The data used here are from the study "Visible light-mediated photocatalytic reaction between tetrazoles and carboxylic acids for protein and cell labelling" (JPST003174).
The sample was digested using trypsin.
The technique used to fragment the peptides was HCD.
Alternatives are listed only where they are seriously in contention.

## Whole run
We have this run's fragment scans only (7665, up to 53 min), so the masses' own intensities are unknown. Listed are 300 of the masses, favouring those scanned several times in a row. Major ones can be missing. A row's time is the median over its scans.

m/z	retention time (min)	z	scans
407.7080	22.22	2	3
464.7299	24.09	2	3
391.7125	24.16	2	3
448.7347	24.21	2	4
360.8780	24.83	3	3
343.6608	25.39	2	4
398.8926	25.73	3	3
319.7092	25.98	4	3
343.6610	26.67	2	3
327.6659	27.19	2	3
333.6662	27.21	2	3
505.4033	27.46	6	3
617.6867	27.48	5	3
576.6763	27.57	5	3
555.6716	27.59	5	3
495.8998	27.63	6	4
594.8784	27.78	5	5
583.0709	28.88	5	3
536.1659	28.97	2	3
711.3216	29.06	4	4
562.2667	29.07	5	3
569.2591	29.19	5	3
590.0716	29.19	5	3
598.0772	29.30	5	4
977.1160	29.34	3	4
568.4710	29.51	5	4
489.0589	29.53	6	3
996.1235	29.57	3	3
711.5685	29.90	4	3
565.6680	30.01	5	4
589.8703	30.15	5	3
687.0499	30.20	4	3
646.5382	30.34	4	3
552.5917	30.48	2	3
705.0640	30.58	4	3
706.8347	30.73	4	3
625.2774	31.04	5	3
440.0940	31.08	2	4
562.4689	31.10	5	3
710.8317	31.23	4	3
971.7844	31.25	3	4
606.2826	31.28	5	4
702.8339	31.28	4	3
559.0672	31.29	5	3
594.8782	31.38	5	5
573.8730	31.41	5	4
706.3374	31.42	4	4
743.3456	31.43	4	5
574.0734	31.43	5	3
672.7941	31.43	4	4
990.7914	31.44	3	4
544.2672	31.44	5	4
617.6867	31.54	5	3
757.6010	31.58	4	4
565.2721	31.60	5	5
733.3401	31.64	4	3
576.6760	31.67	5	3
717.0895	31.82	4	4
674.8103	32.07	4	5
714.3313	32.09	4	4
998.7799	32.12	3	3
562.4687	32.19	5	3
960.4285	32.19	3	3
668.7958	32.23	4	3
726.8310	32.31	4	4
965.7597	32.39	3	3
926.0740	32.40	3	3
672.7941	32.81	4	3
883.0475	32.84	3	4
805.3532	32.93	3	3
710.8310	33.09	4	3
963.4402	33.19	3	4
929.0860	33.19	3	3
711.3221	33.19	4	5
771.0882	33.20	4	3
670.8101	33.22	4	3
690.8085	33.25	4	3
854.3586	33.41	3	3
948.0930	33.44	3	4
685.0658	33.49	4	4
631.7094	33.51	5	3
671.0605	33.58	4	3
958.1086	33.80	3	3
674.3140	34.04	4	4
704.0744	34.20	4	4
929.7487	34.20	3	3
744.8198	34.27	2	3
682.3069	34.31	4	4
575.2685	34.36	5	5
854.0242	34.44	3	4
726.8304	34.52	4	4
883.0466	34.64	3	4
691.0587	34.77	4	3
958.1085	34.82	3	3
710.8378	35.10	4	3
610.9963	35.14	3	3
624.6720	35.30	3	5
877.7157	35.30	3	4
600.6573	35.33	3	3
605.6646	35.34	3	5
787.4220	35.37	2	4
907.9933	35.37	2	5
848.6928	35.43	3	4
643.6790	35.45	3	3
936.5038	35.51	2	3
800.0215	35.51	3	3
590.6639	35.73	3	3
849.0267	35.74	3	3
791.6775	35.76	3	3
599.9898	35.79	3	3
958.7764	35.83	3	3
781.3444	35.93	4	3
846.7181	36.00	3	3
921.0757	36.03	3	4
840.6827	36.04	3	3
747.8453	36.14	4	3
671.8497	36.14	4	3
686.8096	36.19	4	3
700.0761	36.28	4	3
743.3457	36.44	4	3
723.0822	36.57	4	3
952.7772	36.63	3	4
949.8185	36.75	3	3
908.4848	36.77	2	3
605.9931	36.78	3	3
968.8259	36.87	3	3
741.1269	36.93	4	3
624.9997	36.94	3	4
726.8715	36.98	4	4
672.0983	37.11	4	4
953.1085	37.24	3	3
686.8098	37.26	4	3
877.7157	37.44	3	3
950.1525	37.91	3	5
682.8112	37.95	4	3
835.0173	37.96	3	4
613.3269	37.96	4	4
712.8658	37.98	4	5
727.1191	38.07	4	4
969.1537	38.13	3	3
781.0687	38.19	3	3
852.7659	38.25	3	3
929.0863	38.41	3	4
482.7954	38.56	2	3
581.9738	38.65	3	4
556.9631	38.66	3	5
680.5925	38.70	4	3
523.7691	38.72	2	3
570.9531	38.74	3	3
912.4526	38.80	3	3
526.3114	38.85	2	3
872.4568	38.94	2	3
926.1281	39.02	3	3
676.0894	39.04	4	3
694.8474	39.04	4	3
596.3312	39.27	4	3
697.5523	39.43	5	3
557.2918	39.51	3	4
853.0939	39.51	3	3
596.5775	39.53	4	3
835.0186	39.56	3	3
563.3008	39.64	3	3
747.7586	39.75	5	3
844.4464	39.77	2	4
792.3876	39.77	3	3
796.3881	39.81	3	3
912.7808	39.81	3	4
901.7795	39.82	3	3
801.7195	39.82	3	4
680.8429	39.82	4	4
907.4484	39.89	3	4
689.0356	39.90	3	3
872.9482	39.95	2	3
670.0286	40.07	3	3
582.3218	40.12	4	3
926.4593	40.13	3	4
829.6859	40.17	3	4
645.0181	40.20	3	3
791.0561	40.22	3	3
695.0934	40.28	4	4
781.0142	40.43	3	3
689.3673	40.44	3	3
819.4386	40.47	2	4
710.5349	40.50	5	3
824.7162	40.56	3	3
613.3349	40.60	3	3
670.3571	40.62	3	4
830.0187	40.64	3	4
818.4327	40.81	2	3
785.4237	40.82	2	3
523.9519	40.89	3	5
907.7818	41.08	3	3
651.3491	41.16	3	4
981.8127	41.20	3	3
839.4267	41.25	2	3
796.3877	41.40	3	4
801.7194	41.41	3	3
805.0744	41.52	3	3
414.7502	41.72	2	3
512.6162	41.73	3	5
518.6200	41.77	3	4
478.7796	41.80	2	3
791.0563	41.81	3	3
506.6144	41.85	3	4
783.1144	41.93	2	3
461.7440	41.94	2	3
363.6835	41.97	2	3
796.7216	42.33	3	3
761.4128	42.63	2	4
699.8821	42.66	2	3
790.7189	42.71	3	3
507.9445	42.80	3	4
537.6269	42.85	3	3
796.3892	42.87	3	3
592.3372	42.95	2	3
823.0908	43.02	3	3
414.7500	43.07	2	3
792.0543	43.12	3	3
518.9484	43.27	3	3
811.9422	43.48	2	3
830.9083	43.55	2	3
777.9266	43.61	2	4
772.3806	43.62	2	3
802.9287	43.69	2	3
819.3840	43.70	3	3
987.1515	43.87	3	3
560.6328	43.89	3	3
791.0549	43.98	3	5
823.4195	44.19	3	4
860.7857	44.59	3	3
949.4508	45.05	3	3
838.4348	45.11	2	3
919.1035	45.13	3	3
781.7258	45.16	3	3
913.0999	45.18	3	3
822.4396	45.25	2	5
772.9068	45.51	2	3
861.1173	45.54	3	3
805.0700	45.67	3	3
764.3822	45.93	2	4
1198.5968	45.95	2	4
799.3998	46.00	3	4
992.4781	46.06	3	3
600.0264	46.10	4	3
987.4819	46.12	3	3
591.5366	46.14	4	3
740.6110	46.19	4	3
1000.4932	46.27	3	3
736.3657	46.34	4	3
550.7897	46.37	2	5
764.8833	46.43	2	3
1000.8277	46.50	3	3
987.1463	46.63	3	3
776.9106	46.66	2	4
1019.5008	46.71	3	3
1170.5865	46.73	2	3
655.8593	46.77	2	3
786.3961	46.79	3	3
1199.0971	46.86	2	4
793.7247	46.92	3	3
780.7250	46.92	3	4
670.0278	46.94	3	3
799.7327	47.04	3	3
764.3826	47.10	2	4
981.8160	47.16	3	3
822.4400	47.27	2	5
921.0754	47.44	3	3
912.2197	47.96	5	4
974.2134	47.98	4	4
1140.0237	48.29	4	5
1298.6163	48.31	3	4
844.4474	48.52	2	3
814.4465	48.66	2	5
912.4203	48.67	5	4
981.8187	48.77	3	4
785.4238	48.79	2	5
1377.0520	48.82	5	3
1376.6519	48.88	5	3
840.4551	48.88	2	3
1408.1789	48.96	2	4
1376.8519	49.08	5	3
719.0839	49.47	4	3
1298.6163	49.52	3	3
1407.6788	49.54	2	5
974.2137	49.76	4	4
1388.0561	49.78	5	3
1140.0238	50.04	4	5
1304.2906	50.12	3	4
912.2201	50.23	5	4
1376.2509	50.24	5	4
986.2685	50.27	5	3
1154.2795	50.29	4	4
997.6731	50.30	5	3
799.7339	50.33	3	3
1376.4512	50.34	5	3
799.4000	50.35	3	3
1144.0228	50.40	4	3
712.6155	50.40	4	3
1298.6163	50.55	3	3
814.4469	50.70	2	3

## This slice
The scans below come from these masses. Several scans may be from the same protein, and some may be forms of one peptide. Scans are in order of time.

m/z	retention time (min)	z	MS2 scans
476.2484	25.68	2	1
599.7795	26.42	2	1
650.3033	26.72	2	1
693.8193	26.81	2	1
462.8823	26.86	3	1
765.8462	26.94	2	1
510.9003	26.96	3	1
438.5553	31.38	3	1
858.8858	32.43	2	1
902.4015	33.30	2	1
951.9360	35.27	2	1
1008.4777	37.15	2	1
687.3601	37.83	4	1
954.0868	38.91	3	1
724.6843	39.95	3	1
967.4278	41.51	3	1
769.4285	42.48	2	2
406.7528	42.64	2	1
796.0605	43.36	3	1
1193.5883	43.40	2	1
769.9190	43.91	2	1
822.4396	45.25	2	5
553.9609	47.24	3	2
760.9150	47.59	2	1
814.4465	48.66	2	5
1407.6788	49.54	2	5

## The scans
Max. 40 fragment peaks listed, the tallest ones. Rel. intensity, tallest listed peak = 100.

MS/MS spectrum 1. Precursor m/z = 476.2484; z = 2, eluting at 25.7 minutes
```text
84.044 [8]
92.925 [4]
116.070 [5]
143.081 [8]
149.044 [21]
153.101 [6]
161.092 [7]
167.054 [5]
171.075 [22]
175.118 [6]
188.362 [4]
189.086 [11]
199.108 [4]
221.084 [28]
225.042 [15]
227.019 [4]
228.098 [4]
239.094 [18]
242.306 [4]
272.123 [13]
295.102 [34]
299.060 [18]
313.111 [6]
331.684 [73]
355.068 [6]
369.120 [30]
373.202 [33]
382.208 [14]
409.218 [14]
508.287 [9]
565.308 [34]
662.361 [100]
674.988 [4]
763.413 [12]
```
ID: TSTPGVYAR - secure
Source protein: Chymotrypsinogen A (P00766, Bos taurus)
Annotated peaks:
mz,ion
175.118,y_1
409.218,y_3
508.287,y_4
565.308,y_5
662.361,y_6
331.684,y_6++
763.413,y_7
382.208,y_7++
189.086,b_2
373.202,y_7-H2O++
171.075,b_2-H2O
272.123,b_3-H2O
161.092,a_2
199.108,internal-TP

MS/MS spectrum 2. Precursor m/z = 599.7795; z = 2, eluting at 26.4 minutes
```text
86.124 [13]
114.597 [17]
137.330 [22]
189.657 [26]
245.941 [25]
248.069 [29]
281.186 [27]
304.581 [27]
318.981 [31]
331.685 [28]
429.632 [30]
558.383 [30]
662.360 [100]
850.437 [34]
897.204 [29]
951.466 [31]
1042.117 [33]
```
ID: C(+57.02)STSTPGVYAR - favoured
Source protein: Chymotrypsinogen A (P00766, Bos taurus), if the peptide is right
Annotated peaks:
mz,ion
662.360,y_6
331.685,y_6++
850.437,y_8
248.069,b_2

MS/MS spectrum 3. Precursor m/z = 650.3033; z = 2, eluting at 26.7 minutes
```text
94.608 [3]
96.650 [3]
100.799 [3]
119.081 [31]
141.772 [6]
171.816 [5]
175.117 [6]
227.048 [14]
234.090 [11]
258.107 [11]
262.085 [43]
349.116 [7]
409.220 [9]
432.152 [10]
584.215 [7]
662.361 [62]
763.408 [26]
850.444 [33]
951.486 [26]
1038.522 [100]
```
Relative to scan 1, the neutral mass is about 348.11 Da heavier. The peaks in common include that scan's y_1, y_3, y_6 and y_7.
ID: TC(+57.02)STSTPGVYAR - secure
Source protein: Chymotrypsinogen A (P00766, Bos taurus)
Annotated peaks:
mz,ion
175.117,y_1
409.220,y_3
662.361,y_6
763.408,y_7
850.444,y_8
951.486,y_9
1038.522,y_10
262.085,b_2
349.116,b_3
432.152,b_4-H2O
234.090,a_2

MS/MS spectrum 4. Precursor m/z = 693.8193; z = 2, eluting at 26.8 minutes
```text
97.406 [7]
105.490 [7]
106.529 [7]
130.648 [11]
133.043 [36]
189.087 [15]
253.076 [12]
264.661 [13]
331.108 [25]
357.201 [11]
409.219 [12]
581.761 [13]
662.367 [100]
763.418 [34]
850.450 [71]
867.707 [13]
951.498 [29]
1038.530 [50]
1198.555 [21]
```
Against scan 3, this peptide measures about 87.03 Da heavier. Recurring here: that scan's y_3, y_6, y_7, y_8, y_9 and y_10.
ID: STC(+57.02)STSTPGVYAR - secure
Source protein: Chymotrypsinogen A (P00766, Bos taurus)
Annotated peaks:
mz,ion
409.219,y_3
662.367,y_6
763.418,y_7
850.450,y_8
951.498,y_9
1038.530,y_10
1198.555,y_11
189.087,b_2
331.108,b_3-H2O
133.043,Imm-C(cam)

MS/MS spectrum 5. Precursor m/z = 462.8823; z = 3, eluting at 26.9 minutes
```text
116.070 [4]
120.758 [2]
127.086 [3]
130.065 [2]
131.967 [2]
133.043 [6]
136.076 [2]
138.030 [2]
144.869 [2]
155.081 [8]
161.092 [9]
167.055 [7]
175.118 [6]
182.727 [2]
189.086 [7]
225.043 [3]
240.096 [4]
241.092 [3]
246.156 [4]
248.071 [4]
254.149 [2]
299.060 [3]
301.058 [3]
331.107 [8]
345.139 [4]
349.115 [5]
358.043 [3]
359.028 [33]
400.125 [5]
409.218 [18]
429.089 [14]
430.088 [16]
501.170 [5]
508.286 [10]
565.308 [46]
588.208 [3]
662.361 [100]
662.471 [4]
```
Same neutral mass as scan 4, at another charge and at about the same time. The peaks in common include scan 4's b_2, y_3 and y_6.
ID: STC(+57.02)STSTPGVYAR - secure
Source protein: Chymotrypsinogen A (P00766, Bos taurus)
Annotated peaks:
mz,ion
175.118,y_1
246.156,y_2
409.218,y_3
508.286,y_4
565.308,y_5
662.361,y_6
189.086,b_2
349.115,b_3
331.107,b_3-H2O
161.092,a_2
127.086,internal-PG-CO
155.081,internal-PG
248.071,internal-C(+57.02)S
254.149,internal-PGV
133.043,Imm-C(cam)
136.076,Imm-Y

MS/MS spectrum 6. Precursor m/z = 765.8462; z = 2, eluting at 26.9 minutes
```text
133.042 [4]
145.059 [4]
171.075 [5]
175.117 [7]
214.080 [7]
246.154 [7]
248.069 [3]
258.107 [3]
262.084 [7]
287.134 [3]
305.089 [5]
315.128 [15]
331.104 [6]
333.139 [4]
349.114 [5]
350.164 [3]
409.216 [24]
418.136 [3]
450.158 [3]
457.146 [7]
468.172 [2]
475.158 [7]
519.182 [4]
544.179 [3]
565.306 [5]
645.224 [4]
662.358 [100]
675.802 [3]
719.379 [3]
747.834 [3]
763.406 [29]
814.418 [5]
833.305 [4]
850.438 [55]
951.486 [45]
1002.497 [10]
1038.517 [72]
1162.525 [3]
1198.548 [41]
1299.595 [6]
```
Compared with scan 5, this peptide measures about 144.05 Da heavier. The peaks in common include scan 5's y_1, y_2, y_3, y_5 and y_6. Moved by the same mass: that scan's b_2 to 333.139 (b_4 here).
ID: GSSTC(+57.02)STSTPGVYAR - secure
Source protein: Chymotrypsinogen A (P00766, Bos taurus)
Annotated peaks:
mz,ion
175.117,y_1
246.154,y_2
409.216,y_3
565.306,y_5
662.358,y_6
763.406,y_7
850.438,y_8
951.486,y_9
1038.517,y_10
1198.548,y_11
1299.595,y_12
145.059,b_2
333.139,b_4
214.080,b_3-H2O
315.128,b_4-H2O
475.158,b_5-H2O
248.069,internal-C(+57.02)S
262.084,internal-TC(+57.02)
331.104,internal-STC(+57.02)-H2O
349.114,internal-STC(+57.02)
133.042,Imm-C(cam)

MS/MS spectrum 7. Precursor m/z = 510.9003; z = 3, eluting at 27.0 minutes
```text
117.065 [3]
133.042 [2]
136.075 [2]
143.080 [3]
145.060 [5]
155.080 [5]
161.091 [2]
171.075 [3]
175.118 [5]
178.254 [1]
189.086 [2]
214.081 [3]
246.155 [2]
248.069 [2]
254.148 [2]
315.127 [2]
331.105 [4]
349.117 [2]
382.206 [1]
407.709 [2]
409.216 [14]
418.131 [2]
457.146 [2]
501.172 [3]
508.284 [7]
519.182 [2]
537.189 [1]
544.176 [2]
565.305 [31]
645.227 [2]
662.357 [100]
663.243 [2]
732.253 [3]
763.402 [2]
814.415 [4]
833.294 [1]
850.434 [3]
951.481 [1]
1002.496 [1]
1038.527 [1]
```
Same neutral mass as scan 6, at another charge and at about the same time. The peaks in common include scan 6's y_1, y_2, y_3, y_5, y_6, y_7, y_8 and y_9.
ID: GSSTC(+57.02)STSTPGVYAR - secure
Source protein: Chymotrypsinogen A (P00766, Bos taurus)
Annotated peaks:
mz,ion
175.118,y_1
246.155,y_2
409.216,y_3
508.284,y_4
565.305,y_5
662.357,y_6
763.402,y_7
382.206,y_7++
850.434,y_8
951.481,y_9
145.060,b_2
214.081,b_3-H2O
315.127,b_4-H2O
117.065,a_2
155.080,internal-PG
161.091,internal-ST-CO
171.075,internal-ST-H2O
189.086,internal-ST
248.069,internal-C(+57.02)S
254.148,internal-PGV
331.105,internal-STC(+57.02)-H2O
349.117,internal-STC(+57.02)
133.042,Imm-C(cam)
136.075,Imm-Y

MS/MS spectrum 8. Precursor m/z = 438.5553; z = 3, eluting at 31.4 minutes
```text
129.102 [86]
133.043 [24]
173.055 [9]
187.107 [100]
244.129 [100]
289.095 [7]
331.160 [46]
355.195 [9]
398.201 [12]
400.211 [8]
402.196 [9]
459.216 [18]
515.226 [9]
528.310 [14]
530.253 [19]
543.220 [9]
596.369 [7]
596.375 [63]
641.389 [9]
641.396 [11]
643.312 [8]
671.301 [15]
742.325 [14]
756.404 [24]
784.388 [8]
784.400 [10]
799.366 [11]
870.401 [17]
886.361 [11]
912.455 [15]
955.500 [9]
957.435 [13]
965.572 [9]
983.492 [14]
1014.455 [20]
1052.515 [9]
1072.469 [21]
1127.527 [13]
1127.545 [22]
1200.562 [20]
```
ID: unknown

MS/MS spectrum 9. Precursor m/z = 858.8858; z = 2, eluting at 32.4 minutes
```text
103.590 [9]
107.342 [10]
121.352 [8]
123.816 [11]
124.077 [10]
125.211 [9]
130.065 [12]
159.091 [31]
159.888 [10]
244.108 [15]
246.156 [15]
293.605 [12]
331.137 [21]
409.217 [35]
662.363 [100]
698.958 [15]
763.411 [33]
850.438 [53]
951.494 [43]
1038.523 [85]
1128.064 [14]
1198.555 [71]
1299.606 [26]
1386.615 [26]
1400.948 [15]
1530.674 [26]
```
Relative to scan 7, the neutral mass is about 186.08 Da heavier. Recurring here: scan 7's y_2, y_3, y_6, y_7, y_8 and y_9. Moved by the same mass: scan 7's b_2 to 331.137 (b_3 here).
ID: WGSSTC(+57.02)STSTPGVYAR - secure
Source protein: Chymotrypsinogen A (P00766, Bos taurus)
Annotated peaks:
mz,ion
246.156,y_2
409.217,y_3
662.363,y_6
763.411,y_7
850.438,y_8
951.494,y_9
1038.523,y_10
1198.555,y_11
1299.606,y_12
1386.615,y_13
1530.674,y_15
244.108,b_2
331.137,b_3
159.091,Imm-W

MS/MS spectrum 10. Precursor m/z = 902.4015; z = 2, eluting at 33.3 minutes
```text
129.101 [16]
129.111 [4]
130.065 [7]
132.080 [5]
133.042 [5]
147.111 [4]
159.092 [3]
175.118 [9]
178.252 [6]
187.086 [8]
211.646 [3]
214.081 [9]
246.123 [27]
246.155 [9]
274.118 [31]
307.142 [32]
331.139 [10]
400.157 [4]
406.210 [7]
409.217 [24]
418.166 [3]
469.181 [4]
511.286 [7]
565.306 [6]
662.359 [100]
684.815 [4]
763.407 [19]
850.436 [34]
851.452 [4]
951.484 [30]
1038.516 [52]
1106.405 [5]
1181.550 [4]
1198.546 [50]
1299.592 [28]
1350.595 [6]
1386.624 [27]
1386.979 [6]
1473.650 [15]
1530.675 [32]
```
Relative to scan 9, the neutral mass is about 87.03 Da heavier. The peaks in common include that scan's y_7, y_8, y_9, y_10, y_11, y_12, y_13 and y_15. Moved by the same mass: scan 9's b_2 to 331.139 (b_3 here), b_3 to 418.166 (b_4 here).
ID: SWGSSTC(+57.02)STSTPGVYAR - secure
Source protein: Chymotrypsinogen A (P00766, Bos taurus)
Annotated peaks:
mz,ion
175.118,y_1
246.155,y_2
409.217,y_3
565.306,y_5
662.359,y_6
763.407,y_7
850.436,y_8
951.484,y_9
1038.516,y_10
1198.546,y_11
1299.592,y_12
1386.624,y_13
1473.650,y_14
1530.675,y_15
274.118,b_2
331.139,b_3
418.166,b_4
684.815,y_13-H2O++
400.157,b_4-H2O
246.123,a_2
129.111,Imm-R
133.042,Imm-C(cam)
159.092,Imm-W

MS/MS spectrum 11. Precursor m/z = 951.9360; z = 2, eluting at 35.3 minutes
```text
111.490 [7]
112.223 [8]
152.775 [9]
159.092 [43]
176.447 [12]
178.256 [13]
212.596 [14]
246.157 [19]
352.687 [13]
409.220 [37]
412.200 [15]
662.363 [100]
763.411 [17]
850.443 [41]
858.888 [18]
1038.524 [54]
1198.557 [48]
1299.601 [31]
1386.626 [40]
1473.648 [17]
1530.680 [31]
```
Compared with scan 10, the neutral mass is about 99.07 Da heavier. Recurring here: scan 10's y_6, y_7, y_8, y_10, y_11, y_12, y_13 and y_15.
ID: VSWGSSTC(+57.02)STSTPGVYAR - secure
Source protein: Chymotrypsinogen A (P00766, Bos taurus)
Annotated peaks:
mz,ion
246.157,y_2
409.220,y_3
662.363,y_6
763.411,y_7
850.443,y_8
1038.524,y_10
1198.557,y_11
1299.601,y_12
1386.626,y_13
1530.680,y_15
858.888,y_16++
412.200,b_4-H2O
159.092,Imm-W

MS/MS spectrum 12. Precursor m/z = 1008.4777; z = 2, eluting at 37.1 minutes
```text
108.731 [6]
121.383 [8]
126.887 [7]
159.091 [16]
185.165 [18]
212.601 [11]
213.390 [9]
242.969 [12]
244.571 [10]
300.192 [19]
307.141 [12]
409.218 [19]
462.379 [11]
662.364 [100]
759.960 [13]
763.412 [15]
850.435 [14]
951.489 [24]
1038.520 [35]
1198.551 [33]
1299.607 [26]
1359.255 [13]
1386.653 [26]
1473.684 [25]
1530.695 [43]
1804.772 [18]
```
Compared with scan 11, the neutral mass is about 113.08 Da heavier. The peaks in common include that scan's y_6, y_7, y_8, y_10, y_11, y_12, y_13 and y_15.
ID: IVSWGSSTC(+57.02)STSTPGVYAR - secure
Source protein: Chymotrypsinogen A (P00766, Bos taurus)
Annotated peaks:
mz,ion
409.218,y_3
662.364,y_6
763.412,y_7
850.435,y_8
951.489,y_9
1038.520,y_10
1198.551,y_11
1299.607,y_12
1386.653,y_13
1473.684,y_14
1530.695,y_15
300.192,b_3
185.165,a_2
159.091,Imm-W

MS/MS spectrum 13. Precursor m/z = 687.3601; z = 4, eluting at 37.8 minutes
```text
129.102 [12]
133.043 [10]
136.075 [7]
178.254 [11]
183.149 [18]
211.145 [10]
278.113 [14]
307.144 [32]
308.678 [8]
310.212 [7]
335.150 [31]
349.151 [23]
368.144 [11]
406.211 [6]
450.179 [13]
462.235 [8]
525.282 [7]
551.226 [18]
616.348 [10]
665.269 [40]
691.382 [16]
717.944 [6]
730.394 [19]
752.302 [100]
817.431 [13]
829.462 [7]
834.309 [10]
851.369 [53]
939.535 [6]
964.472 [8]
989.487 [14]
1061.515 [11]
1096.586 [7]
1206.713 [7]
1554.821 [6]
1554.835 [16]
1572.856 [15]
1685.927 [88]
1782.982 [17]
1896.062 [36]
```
ID: YNALKTPDKLQQATLPIVSNTDC(+57.02)R - secure
Source protein: Chymotrypsinogen B (P00767, Bos taurus)
Annotated peaks:
mz,ion
335.150,y_2
450.179,y_3
551.226,y_4
665.269,y_5
752.302,y_6
851.369,y_7
1061.515,y_9
278.113,b_2
349.151,b_3
462.235,b_4
691.382,b_6
1572.856,b_14
1685.927,b_15
1782.982,b_16
1896.062,b_17
368.144,y_6-NH3++
1554.821,b_14-H2O
939.535,b_17-H2O++
183.149,internal-LP-CO
211.145,internal-LP
310.212,internal-PIV
133.043,Imm-C(cam)
136.075,Imm-Y

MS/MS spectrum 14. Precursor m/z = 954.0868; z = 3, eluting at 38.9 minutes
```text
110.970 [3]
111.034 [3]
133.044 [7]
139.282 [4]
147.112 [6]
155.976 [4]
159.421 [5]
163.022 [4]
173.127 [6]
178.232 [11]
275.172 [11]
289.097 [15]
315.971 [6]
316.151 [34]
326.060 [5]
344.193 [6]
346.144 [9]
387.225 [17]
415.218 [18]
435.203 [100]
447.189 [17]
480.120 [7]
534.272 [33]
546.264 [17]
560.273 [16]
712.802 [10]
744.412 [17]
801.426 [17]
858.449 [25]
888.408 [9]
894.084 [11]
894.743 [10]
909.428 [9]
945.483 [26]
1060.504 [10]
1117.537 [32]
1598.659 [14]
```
ID: VTDVMIC(+57.02)AGASGVSSC(+57.02)M(+15.99)GDSGGPLVC(+57.02)QK with an M+1 precursor - secure
Source protein: Chymotrypsinogen B (P00767, Bos taurus)
Annotated peaks:
mz,ion
147.112,y_1
275.172,y_2
435.203,y_3
534.272,y_4
744.412,y_6
801.426,y_7
858.449,y_8
945.483,y_9
1060.504,y_10
1117.537,y_11
712.802,y_13++
1598.659,y_15
316.151,b_3
415.218,b_4
546.264,b_5
173.127,a_2
387.225,a_4
289.097,internal-C(+57.02)Q
346.144,internal-DVM
447.189,internal-TDVM
480.120,internal-C(+57.02)M(+15.99)GD
133.044,Imm-C(cam)

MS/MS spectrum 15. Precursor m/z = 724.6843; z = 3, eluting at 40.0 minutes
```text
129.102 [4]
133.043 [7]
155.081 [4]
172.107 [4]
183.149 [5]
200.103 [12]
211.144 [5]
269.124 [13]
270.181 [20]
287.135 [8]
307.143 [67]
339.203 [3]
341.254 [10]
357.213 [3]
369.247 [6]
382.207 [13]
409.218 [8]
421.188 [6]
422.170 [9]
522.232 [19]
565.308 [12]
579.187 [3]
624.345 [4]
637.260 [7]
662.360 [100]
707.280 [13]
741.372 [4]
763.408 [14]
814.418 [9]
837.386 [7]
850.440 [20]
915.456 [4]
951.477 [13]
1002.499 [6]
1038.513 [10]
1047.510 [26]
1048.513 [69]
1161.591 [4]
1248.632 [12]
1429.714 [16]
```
Relative to scan 12, this peptide measures about 156.09 Da heavier. The peaks in common include that scan's y_3, y_6, y_7, y_8 and y_10.
ID: VGIVSWGSSTC(+57.02)STSTPGVYAR - probable
Source protein: Chymotrypsinogen A (P00766, Bos taurus)
Annotated peaks:
mz,ion
409.218,y_3
565.308,y_5
662.360,y_6
763.408,y_7
382.207,y_7++
850.440,y_8
1038.513,y_10
270.181,b_3
369.247,b_4
624.345,b_6-H2O
129.102,a_2
341.254,a_4
357.213,internal-GIVS
133.043,Imm-C(cam)

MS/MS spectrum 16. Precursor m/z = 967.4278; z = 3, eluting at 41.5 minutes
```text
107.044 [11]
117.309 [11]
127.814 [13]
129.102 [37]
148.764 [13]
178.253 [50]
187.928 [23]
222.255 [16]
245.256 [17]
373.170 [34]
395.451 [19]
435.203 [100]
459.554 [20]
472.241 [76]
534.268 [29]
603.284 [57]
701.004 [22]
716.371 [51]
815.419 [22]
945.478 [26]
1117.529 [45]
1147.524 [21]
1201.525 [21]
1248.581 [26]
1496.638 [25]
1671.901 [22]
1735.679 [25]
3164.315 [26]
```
ID: (+57.02)-VTDVMIC(+57.02)AGASGVSSC(+57.02)MGDSGGPLVC(+57.02)QK - uncertain
Source protein: Chymotrypsinogen B (P00767, Bos taurus), if the peptide is right
Annotated peaks:
mz,ion
435.203,y_3
534.268,y_4
945.478,y_9
1117.529,y_11
1248.581,y_12
373.170,b_3
472.241,b_4
603.284,b_5
716.371,b_6
1201.525,b_12-H2O
129.102,a_1

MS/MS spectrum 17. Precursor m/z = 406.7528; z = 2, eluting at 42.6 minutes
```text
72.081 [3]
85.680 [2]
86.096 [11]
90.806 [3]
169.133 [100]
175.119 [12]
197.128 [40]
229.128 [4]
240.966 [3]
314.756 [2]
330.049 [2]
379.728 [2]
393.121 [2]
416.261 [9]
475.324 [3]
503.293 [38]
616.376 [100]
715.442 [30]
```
ID: PVLSGLAR - secure
Source protein: Chymotrypsinogen B (P00767, Bos taurus)
Annotated peaks:
mz,ion
175.119,y_1
416.261,y_4
503.293,y_5
616.376,y_6
715.442,y_7
197.128,b_2
229.128,y_2-NH3
169.133,a_2
72.081,Imm-V
86.096,Imm-L/I

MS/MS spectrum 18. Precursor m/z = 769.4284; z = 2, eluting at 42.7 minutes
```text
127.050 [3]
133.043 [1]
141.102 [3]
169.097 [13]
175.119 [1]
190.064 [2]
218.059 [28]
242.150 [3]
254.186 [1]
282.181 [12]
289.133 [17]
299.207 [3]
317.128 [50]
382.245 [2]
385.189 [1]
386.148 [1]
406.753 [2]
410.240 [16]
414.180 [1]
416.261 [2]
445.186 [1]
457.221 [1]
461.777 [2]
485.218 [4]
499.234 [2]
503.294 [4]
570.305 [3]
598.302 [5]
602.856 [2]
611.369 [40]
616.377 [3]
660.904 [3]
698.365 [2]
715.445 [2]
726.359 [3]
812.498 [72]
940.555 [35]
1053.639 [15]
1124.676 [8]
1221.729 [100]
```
Relative to scan 17, this peptide measures about 725.35 Da heavier. Recurring here: scan 17's y_1, y_4, y_5, y_6 and y_7.
ID: C(+57.02)GVPAIQPVLSGLAR - secure
Source protein: Chymotrypsinogen B (P00767, Bos taurus)
Annotated peaks:
mz,ion
175.119,y_1
416.261,y_4
503.294,y_5
616.377,y_6
715.445,y_7
812.498,y_8
406.753,y_8++
940.555,y_9
1053.639,y_10
1124.676,y_11
1221.729,y_12
611.369,y_12++
660.904,y_13++
218.059,b_2
317.128,b_3
414.180,b_4
485.218,b_5
598.302,b_6
726.359,b_7
461.777,y_9-H2O++
602.856,y_12-NH3++
133.043,a_1
190.064,a_2
289.133,a_3
457.221,a_5
570.305,a_6
698.365,a_7
141.102,internal-PA-CO
169.097,internal-PA
242.150,internal-IQ
282.181,internal-PAI
410.240,internal-PAIQ

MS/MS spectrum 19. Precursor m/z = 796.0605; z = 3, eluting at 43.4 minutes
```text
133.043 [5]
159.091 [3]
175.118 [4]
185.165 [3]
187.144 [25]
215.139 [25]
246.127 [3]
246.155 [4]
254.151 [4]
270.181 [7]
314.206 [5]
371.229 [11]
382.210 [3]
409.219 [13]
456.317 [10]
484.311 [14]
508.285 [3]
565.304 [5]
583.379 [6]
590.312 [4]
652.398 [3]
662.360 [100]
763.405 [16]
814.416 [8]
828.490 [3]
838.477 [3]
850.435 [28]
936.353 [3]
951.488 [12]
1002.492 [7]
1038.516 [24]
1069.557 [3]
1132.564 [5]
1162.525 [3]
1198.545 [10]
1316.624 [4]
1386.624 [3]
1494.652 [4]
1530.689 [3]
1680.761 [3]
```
Compared with scan 15, this peptide measures about 214.13 Da heavier. Shared peaks include that scan's y_3, y_5, y_6, y_7, y_7++, y_8 and y_10. Shifted by that mass: scan 15's b_3 to 484.311 (b_5 here), b_4 to 583.379 (b_6 here).
ID: TLVGIVSWGSSTC(+57.02)STSTPGVYAR - secure
Source protein: Chymotrypsinogen A (P00766, Bos taurus)
Annotated peaks:
mz,ion
175.118,y_1
246.155,y_2
409.219,y_3
508.285,y_4
565.304,y_5
662.360,y_6
763.405,y_7
382.210,y_7++
850.435,y_8
951.488,y_9
1038.516,y_10
1198.545,y_11
1386.624,y_13
1530.689,y_15
215.139,b_2
314.206,b_3
371.229,b_4
484.311,b_5
583.379,b_6
652.398,b_7-H2O
838.477,b_8-H2O
1069.557,b_11-H2O
187.144,a_2
456.317,a_5
254.151,internal-PGV
270.181,internal-LVG
133.043,Imm-C(cam)
159.091,Imm-W

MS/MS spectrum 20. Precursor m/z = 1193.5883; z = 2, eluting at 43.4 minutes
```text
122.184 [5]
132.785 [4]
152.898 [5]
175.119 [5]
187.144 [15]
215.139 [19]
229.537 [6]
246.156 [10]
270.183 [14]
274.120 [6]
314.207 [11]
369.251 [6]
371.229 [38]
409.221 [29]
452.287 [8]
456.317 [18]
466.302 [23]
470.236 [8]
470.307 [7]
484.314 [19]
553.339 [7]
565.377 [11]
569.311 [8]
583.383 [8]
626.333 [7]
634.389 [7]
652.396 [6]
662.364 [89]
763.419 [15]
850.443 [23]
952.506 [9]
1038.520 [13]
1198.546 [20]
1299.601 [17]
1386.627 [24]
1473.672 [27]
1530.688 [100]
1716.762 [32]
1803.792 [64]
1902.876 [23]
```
Same neutral mass as scan 19, in a different charge state and at about the same time. Shared peaks include scan 19's y_3, y_6, y_7, y_8, y_10, y_11, y_13 and y_15.
ID: TLVGIVSWGSSTC(+57.02)STSTPGVYAR - secure
Source protein: Chymotrypsinogen A (P00766, Bos taurus)
Annotated peaks:
mz,ion
175.119,y_1
246.156,y_2
409.221,y_3
662.364,y_6
763.419,y_7
850.443,y_8
1038.520,y_10
1198.546,y_11
1299.601,y_12
1386.627,y_13
1473.672,y_14
1530.688,y_15
1716.762,y_16
1803.792,y_17
1902.876,y_18
215.139,b_2
314.207,b_3
371.229,b_4
484.314,b_5
583.383,b_6
466.302,b_5-H2O
565.377,b_6-H2O
652.396,b_7-H2O
187.144,a_2
456.317,a_5
270.183,internal-LVG
274.120,internal-SW
369.251,internal-VGIV

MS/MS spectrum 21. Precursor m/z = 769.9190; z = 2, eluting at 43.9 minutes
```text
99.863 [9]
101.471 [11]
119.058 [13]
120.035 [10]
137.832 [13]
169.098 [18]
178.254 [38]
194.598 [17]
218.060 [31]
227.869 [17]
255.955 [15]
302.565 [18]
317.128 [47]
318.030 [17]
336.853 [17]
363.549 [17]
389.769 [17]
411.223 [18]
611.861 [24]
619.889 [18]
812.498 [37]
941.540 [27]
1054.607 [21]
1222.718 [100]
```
Against scan 18, the neutral mass is about 0.98 Da heavier. Shared peaks include scan 18's b_2, b_3 and y_8. Shifted by that mass, divided by the ion's charge: scan 18's y_9 to 941.540, y_12 to 1222.718, y_12++ to 611.861.
ID: C(+57.02)GVPAIQ(+0.98)PVLSGLAR - probable
Source protein: Chymotrypsinogen B (P00767, Bos taurus)
Annotated peaks:
mz,ion
812.498,y_8
941.540,y_9
1222.718,y_12
611.861,y_12++
218.060,b_2
317.128,b_3
169.098,internal-PA
411.223,internal-PAIQ(+0.98)

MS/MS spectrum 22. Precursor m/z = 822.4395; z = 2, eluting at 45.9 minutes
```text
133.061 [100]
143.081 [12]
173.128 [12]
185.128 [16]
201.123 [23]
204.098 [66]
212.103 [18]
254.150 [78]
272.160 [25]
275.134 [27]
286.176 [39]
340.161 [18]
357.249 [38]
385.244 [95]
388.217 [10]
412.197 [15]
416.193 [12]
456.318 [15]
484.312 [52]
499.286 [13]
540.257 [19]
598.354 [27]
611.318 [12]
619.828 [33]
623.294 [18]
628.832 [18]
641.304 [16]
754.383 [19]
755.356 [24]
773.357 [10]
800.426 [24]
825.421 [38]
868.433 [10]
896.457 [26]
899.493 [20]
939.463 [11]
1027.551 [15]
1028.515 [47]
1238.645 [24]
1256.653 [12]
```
ID: VTALVNW(+15.99)VQQTLAAN - probable
Source protein: Chymotrypsinogen A (P00766, Bos taurus)
Annotated peaks:
mz,ion
133.061,y_1
204.098,y_2
275.134,y_3
388.217,y_4
201.123,b_2
272.160,b_3
385.244,b_4
484.312,b_5
598.354,b_6
800.426,b_7
899.493,b_8
1027.551,b_9
1256.653,b_11
1028.515,y_9-H2O
254.150,b_3-H2O
1238.645,b_11-H2O
173.128,a_2
357.249,a_4
456.318,a_5
143.081,internal-AA
185.128,internal-AL
286.176,internal-TAL
416.193,internal-VNW(+15.99)

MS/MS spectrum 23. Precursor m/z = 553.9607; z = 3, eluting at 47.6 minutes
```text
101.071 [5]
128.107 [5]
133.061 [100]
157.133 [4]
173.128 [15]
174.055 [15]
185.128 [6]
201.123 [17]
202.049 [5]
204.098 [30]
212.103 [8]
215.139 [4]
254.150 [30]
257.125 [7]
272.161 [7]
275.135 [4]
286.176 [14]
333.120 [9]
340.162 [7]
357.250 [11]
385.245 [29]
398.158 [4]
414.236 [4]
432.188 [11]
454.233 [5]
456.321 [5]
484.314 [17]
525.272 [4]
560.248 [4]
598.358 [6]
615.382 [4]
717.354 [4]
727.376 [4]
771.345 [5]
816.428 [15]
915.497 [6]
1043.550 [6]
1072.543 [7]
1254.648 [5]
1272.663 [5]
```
Compared with scan 22, the neutral mass is about 16.00 Da heavier. The peaks in common include scan 22's b_2, b_3, b_4, b_5, b_6, y_1, y_2 and y_3. Shifted by that mass: that scan's b_7 to 816.428, b_8 to 915.497, b_9 to 1043.550, b_11 to 1272.663.
ID: VTALVNW(+31.99)VQQTLAAN - probable
Source protein: Chymotrypsinogen A (P00766, Bos taurus)
Annotated peaks:
mz,ion
133.061,y_1
204.098,y_2
275.135,y_3
201.123,b_2
272.161,b_3
385.245,b_4
484.314,b_5
598.358,b_6
816.428,b_7
915.497,b_8
1043.550,b_9
1272.663,b_11
257.125,y_3-H2O
727.376,y_7-H2O
254.150,b_3-H2O
1254.648,b_11-H2O
173.128,a_2
357.250,a_4
456.321,a_5
157.133,internal-AL-CO
185.128,internal-AL
215.139,internal-TL
286.176,internal-TAL
333.120,internal-NW(+31.99)
414.236,internal-QTLA
432.188,internal-VNW(+31.99)
560.248,internal-NW(+31.99)VQ
101.071,Imm-Q

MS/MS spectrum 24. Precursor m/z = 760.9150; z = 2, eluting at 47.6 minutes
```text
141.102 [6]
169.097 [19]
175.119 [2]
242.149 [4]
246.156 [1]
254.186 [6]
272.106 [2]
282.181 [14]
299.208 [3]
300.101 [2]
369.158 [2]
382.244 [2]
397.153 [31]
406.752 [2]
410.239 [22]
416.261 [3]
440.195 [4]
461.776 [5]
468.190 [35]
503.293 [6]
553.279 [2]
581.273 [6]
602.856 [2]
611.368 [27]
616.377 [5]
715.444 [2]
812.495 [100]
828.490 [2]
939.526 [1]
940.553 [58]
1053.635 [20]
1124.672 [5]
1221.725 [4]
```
Relative to scan 18, the neutral mass is about 17.03 Da lighter. Shared peaks include scan 18's y_7, y_8, y_8++, y_9, y_10, y_11, y_12 and y_12++. Shifted by that mass: that scan's b_3 to 300.101, b_4 to 397.153, b_5 to 468.190, b_6 to 581.273.
ID: C(+39.99)GVPAIQPVLSGLAR - favoured
Source protein: Chymotrypsinogen B (P00767, Bos taurus), if the peptide is right
Annotated peaks:
mz,ion
175.119,y_1
246.156,y_2
416.261,y_4
503.293,y_5
616.377,y_6
715.444,y_7
812.495,y_8
406.752,y_8++
940.553,y_9
1053.635,y_10
1124.672,y_11
1221.725,y_12
611.368,y_12++
300.101,b_3
397.153,b_4
468.190,b_5
581.273,b_6
461.776,y_9-H2O++
602.856,y_12-NH3++
272.106,a_3
369.158,a_4
440.195,a_5
553.279,a_6
141.102,internal-PA-CO
169.097,internal-PA
242.149,internal-IQ
282.181,internal-PAI
410.239,internal-PAIQ

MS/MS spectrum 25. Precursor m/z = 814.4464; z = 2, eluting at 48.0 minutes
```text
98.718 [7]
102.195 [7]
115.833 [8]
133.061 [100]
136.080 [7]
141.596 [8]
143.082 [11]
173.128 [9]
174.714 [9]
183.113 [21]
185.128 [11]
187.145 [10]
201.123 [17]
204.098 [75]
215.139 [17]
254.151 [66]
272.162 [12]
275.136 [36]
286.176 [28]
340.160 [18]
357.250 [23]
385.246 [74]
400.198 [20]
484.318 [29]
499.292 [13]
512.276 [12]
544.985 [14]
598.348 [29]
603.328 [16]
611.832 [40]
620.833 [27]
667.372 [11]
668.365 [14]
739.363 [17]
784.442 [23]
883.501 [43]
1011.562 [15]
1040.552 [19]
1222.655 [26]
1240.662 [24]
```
Relative to scan 22, the neutral mass is about 15.99 Da lighter. Shared peaks include that scan's b_2, b_3, b_4, b_5, b_6, y_1, y_2 and y_3. Shifted by that mass: that scan's b_7 to 784.442, b_8 to 883.501, b_9 to 1011.562, b_11 to 1240.662.
ID: VTALVNWVQQTLAAN - secure
Source protein: Chymotrypsinogen A (P00766, Bos taurus)
Annotated peaks:
mz,ion
133.061,y_1
204.098,y_2
275.136,y_3
201.123,b_2
272.162,b_3
385.246,b_4
484.318,b_5
598.348,b_6
784.442,b_7
883.501,b_8
1011.562,b_9
1240.662,b_11
183.113,b_2-H2O
254.151,b_3-H2O
1222.655,b_11-H2O
173.128,a_2
357.250,a_4
143.082,internal-AA
185.128,internal-AL
187.145,internal-TL-CO
215.139,internal-TL
286.176,internal-TAL
400.198,internal-VNW

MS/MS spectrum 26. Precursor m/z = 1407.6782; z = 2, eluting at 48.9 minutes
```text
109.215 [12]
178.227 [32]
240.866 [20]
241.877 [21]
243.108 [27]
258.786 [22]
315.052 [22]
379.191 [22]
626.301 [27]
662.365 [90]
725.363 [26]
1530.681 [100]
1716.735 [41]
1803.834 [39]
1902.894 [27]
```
Compared with scan 20, this peptide measures about 428.18 Da heavier. Shared peaks include scan 20's y_6, y_15, y_16 and y_18.
ID: NGAWTLVGIVSWGSSTC(+57.02)STSTPGVYAR - uncertain
Source protein: Chymotrypsinogen A (P00766, Bos taurus), if the peptide is right
Annotated peaks:
mz,ion
662.365,y_6
1530.681,y_15
1716.735,y_16
1902.894,y_18
243.108,b_3
626.301,b_6-NH3
725.363,b_7-NH3

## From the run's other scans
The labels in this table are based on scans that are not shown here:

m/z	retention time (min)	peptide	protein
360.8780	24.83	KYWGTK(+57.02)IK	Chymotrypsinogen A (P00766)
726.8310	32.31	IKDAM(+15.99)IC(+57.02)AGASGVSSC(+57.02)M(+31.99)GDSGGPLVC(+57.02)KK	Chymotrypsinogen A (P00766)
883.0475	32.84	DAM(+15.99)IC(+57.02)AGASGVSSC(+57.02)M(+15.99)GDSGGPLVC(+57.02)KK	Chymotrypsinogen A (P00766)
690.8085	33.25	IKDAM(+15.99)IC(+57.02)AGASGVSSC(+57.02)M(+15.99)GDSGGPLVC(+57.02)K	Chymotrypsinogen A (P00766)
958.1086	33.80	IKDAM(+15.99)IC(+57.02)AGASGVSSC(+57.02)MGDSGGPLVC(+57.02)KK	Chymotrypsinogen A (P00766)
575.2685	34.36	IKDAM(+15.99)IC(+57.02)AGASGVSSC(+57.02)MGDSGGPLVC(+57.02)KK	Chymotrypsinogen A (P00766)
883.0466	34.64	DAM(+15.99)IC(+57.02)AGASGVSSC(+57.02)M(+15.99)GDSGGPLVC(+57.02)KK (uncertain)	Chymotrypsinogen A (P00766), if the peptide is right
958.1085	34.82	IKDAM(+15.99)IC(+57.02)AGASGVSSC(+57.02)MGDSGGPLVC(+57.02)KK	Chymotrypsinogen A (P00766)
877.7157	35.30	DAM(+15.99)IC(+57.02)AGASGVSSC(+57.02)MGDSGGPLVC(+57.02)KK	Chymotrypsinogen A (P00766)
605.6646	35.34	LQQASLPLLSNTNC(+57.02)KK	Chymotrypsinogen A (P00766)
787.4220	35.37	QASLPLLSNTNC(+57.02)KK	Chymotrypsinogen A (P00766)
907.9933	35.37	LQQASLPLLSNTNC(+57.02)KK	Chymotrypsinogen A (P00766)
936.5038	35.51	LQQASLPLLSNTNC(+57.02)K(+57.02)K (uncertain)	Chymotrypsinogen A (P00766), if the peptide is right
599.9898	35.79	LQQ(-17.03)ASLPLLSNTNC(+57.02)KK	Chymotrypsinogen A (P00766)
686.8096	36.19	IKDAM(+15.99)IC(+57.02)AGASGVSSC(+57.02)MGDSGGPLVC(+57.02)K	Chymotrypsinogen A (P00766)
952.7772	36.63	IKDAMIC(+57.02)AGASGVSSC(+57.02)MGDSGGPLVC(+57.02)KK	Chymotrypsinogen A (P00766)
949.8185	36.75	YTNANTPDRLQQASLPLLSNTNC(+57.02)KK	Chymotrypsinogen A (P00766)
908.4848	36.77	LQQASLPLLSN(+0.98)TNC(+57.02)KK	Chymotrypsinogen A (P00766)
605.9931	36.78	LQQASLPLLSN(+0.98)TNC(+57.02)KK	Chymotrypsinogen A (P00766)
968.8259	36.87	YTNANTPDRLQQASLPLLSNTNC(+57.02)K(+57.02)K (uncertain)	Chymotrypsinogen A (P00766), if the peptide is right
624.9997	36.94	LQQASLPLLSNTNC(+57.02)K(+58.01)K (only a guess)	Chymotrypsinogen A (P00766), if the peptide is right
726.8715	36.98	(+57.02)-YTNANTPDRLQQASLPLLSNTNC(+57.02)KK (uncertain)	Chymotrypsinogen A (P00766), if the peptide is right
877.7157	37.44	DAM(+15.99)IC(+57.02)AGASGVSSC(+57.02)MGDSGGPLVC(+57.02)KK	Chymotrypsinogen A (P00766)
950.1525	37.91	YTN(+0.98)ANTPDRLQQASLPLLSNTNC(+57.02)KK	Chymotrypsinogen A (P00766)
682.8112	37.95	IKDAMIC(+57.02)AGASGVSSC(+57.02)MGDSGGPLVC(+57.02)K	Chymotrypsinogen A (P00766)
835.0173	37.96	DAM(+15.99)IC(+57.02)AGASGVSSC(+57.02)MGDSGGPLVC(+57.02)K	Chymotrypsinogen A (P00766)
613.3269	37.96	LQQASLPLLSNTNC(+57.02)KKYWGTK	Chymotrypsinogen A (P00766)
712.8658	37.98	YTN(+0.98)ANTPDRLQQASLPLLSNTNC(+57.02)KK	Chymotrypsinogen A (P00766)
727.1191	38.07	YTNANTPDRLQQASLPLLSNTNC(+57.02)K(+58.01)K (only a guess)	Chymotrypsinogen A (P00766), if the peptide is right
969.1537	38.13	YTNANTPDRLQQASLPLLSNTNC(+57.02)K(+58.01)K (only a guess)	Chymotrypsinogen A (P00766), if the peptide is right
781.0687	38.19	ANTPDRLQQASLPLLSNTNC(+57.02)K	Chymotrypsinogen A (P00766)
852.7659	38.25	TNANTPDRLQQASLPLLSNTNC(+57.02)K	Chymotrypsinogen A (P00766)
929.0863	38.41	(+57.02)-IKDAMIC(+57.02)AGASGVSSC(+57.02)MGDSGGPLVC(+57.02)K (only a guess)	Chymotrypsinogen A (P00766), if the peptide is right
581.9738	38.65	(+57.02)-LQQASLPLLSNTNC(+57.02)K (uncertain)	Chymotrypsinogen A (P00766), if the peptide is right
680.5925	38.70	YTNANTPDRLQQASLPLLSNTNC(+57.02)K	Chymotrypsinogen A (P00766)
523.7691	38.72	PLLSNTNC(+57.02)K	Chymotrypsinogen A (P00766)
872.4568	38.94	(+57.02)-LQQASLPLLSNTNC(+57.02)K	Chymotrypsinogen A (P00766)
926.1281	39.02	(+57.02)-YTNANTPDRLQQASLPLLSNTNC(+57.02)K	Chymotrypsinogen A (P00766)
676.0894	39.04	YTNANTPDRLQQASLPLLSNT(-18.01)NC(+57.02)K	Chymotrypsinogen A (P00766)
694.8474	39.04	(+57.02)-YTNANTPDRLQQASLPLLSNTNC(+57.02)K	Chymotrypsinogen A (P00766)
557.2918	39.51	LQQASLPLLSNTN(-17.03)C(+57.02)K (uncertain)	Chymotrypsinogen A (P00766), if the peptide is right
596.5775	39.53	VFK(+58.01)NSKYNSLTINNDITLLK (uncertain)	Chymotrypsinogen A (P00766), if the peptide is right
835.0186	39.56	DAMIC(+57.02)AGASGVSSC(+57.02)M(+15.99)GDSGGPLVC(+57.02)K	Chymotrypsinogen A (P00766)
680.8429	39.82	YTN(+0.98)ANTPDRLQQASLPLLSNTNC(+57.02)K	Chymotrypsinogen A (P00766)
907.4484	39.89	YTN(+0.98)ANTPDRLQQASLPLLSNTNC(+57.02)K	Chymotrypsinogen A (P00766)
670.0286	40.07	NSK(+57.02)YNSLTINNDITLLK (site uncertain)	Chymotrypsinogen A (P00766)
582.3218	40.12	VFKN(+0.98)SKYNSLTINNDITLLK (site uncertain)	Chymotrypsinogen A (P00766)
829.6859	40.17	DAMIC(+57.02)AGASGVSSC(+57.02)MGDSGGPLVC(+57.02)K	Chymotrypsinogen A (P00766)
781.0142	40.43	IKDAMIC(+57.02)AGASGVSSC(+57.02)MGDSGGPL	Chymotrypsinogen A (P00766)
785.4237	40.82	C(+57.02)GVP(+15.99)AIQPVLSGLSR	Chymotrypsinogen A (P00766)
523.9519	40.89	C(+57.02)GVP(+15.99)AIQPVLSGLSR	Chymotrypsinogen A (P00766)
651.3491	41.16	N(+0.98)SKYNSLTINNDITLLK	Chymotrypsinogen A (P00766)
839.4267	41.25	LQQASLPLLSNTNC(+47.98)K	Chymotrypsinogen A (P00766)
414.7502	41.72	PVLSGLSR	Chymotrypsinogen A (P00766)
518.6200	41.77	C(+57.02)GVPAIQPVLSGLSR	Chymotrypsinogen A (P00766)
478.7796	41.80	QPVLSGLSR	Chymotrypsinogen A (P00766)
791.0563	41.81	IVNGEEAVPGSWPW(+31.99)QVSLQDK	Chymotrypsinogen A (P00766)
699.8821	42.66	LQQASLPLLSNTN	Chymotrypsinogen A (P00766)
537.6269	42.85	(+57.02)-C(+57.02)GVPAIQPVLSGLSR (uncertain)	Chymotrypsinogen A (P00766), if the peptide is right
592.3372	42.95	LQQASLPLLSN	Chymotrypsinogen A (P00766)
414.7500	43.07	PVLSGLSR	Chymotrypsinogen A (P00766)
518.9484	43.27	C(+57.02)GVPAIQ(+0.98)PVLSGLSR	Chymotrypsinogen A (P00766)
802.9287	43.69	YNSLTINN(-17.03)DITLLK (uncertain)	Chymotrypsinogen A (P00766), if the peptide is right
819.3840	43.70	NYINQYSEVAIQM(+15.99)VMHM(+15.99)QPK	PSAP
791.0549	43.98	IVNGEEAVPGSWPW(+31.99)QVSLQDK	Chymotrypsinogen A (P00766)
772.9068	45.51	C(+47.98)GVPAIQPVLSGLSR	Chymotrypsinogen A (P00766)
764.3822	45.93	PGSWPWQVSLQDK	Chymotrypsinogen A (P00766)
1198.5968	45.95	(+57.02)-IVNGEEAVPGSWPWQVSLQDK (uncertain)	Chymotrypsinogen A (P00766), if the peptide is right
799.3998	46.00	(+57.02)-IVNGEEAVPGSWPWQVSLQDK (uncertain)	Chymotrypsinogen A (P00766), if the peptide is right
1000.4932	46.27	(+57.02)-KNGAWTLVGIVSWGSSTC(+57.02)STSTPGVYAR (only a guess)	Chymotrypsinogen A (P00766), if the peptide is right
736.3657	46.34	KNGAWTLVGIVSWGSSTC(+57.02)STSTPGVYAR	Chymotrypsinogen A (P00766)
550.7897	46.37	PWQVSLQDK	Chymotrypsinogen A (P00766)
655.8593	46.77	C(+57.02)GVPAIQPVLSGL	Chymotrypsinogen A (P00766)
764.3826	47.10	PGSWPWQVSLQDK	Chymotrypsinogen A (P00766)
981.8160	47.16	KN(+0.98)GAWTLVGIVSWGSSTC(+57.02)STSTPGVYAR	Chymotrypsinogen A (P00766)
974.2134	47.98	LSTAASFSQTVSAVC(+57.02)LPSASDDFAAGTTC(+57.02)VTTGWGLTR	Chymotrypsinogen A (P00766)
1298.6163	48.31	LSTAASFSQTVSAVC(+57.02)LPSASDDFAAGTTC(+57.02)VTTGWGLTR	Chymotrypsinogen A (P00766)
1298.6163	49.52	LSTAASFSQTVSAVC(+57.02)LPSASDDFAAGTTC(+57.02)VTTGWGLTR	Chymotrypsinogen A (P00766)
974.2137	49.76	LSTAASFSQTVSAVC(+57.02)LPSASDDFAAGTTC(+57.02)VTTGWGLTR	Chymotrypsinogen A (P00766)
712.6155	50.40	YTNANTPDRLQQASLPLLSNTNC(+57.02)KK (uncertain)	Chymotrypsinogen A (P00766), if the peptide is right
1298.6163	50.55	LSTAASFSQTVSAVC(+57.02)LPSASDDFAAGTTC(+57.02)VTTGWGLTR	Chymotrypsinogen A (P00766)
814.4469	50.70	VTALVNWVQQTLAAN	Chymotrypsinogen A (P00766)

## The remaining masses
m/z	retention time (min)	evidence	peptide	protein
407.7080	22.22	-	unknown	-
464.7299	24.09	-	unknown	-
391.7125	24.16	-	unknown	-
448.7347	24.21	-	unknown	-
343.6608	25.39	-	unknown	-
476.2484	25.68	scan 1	TSTPGVYAR	Chymotrypsinogen A (P00766)
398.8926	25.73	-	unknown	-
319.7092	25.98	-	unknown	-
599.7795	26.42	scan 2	C(+57.02)STSTPGVYAR (uncertain)	Chymotrypsinogen A (P00766), if the peptide is right
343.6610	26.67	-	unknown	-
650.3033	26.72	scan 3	TC(+57.02)STSTPGVYAR	Chymotrypsinogen A (P00766)
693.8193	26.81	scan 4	STC(+57.02)STSTPGVYAR	Chymotrypsinogen A (P00766)
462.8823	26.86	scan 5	STC(+57.02)STSTPGVYAR	Chymotrypsinogen A (P00766)
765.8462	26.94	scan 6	GSSTC(+57.02)STSTPGVYAR	Chymotrypsinogen A (P00766)
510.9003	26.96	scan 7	GSSTC(+57.02)STSTPGVYAR	Chymotrypsinogen A (P00766)
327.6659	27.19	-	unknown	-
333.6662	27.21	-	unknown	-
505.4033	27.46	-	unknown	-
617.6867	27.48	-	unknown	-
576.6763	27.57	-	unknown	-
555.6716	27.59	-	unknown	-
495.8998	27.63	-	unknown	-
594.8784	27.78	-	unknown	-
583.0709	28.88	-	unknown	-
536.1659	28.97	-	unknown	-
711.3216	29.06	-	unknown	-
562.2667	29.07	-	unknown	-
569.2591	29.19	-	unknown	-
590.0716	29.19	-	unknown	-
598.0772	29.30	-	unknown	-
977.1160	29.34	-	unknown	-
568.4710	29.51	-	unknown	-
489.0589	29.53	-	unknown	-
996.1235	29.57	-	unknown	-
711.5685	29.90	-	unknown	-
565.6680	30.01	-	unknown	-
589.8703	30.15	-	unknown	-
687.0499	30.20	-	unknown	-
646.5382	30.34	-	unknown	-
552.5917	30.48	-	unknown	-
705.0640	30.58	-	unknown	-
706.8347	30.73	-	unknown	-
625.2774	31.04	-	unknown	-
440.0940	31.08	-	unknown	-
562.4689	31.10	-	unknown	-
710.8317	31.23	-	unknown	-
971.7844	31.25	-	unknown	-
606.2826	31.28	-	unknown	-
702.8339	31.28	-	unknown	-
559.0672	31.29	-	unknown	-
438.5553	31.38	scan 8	unknown	-
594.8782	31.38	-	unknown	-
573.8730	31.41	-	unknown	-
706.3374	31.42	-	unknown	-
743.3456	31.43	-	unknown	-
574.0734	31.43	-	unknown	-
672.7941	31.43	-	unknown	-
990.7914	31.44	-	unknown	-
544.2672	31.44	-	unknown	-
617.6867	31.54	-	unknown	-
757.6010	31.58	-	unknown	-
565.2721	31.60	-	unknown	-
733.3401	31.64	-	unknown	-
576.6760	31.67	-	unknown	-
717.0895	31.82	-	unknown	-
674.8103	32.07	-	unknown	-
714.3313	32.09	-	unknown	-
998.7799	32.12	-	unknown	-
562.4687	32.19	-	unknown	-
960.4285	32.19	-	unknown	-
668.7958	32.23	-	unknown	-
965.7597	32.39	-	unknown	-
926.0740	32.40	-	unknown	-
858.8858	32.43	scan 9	WGSSTC(+57.02)STSTPGVYAR	Chymotrypsinogen A (P00766)
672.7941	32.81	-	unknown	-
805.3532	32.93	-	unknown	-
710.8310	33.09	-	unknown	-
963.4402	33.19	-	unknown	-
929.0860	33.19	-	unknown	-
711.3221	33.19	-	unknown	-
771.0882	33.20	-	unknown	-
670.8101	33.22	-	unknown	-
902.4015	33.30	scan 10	SWGSSTC(+57.02)STSTPGVYAR	Chymotrypsinogen A (P00766)
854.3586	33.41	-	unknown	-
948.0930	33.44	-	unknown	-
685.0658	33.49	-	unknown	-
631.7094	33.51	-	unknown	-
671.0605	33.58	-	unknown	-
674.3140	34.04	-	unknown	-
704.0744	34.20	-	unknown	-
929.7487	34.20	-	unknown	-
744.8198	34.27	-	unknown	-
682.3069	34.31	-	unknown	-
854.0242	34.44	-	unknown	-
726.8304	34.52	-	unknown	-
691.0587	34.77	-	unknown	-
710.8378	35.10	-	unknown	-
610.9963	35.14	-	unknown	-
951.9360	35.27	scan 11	VSWGSSTC(+57.02)STSTPGVYAR	Chymotrypsinogen A (P00766)
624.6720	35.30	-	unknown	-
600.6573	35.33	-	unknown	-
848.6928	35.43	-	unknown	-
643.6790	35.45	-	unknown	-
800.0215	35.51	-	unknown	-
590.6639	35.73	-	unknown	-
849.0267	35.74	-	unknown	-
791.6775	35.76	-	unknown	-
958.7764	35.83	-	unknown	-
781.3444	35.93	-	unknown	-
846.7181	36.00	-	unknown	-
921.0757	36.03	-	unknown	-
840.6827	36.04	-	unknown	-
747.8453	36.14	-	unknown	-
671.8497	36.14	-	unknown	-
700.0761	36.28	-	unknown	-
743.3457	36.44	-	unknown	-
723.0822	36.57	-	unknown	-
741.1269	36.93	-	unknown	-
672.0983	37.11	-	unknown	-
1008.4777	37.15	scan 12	IVSWGSSTC(+57.02)STSTPGVYAR	Chymotrypsinogen A (P00766)
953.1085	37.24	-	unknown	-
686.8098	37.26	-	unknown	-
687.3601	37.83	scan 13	YNALKTPDKLQQATLPIVSNTDC(+57.02)R	Chymotrypsinogen B (P00767)
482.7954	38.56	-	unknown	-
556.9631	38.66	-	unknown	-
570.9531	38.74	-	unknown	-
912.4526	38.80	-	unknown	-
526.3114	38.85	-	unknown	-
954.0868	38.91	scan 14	VTDVMIC(+57.02)AGASGVSSC(+57.02)M(+15.99)GDSGGPLVC(+57.02)QK with an M+1 precursor	Chymotrypsinogen B (P00767)
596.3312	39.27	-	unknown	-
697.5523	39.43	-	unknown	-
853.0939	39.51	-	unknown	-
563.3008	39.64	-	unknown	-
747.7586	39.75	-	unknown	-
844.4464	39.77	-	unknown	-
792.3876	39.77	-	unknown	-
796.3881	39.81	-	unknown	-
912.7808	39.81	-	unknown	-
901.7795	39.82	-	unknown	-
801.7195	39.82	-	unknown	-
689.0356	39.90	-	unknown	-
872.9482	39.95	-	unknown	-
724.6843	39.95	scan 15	VGIVSWGSSTC(+57.02)STSTPGVYAR	Chymotrypsinogen A (P00766)
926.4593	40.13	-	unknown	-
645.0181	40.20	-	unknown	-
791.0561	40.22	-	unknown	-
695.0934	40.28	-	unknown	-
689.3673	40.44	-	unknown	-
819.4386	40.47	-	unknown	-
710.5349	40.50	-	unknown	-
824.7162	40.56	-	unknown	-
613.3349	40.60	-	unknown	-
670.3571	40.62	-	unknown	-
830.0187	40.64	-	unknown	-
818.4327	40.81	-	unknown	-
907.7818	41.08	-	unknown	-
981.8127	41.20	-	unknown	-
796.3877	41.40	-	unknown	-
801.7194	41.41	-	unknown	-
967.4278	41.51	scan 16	(+57.02)-VTDVMIC(+57.02)AGASGVSSC(+57.02)MGDSGGPLVC(+57.02)QK (only a guess)	Chymotrypsinogen B (P00767), if the peptide is right
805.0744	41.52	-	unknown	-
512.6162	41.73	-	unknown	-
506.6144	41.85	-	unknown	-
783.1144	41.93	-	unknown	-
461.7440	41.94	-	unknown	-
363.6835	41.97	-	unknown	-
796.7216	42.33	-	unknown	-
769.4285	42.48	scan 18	C(+57.02)GVPAIQPVLSGLAR	Chymotrypsinogen B (P00767)
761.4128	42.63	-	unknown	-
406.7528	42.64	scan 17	PVLSGLAR	Chymotrypsinogen B (P00767)
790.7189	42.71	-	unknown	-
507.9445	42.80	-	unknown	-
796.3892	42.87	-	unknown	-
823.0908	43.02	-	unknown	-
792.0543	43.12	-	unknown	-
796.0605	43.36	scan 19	TLVGIVSWGSSTC(+57.02)STSTPGVYAR	Chymotrypsinogen A (P00766)
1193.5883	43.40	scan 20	TLVGIVSWGSSTC(+57.02)STSTPGVYAR	Chymotrypsinogen A (P00766)
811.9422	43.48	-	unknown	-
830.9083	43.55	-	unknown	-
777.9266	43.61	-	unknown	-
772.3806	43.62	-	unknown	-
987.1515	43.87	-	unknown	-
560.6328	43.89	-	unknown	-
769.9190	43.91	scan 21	C(+57.02)GVPAIQ(+0.98)PVLSGLAR	Chymotrypsinogen B (P00767)
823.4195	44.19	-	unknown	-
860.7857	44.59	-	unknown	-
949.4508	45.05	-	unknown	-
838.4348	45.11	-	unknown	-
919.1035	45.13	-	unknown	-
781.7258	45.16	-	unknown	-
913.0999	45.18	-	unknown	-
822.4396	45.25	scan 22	VTALVNW(+15.99)VQQTLAAN	Chymotrypsinogen A (P00766)
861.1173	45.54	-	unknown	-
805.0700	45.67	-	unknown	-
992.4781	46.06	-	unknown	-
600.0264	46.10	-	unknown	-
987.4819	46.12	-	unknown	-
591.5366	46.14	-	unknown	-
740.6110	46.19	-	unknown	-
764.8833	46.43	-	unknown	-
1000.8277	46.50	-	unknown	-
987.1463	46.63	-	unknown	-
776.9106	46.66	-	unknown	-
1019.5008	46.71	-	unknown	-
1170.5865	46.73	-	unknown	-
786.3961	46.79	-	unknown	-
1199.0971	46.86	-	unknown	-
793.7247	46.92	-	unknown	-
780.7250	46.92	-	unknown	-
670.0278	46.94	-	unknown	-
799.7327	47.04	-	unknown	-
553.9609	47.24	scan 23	VTALVNW(+31.99)VQQTLAAN	Chymotrypsinogen A (P00766)
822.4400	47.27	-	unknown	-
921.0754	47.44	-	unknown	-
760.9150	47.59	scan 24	C(+39.99)GVPAIQPVLSGLAR (uncertain)	Chymotrypsinogen B (P00767), if the peptide is right
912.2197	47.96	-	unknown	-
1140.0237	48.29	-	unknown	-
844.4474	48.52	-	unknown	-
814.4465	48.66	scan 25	VTALVNWVQQTLAAN	Chymotrypsinogen A (P00766)
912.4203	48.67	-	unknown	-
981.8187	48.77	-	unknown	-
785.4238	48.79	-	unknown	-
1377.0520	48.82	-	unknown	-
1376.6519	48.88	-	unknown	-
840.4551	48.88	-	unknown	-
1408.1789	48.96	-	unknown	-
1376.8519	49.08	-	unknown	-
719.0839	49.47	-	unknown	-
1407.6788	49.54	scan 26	NGAWTLVGIVSWGSSTC(+57.02)STSTPGVYAR (uncertain)	Chymotrypsinogen A (P00766), if the peptide is right
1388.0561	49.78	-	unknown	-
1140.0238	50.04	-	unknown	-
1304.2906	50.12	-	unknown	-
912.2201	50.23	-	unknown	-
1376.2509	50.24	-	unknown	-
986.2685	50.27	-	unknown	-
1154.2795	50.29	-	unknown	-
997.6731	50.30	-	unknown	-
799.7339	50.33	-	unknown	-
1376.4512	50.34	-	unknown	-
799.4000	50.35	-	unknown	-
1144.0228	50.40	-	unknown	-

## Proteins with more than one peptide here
- Scans 1, 3, 4, 5, 6, 7, 9, 10, 11, 12, 15, 19, 20, 22, 23 and 25: 11 peptides of Chymotrypsinogen A (P00766, Bos taurus). These scans cover residues 208-245 of its 245 residues. Scans 2 and 26 may belong here too.
- Scans 13, 14, 17, 18 and 21: 4 peptides of Chymotrypsinogen B (P00767, Bos taurus). These scans cover residues 1-15, 146-169 and 176-203 of its 245 residues. Scans 16 and 24 may belong here too.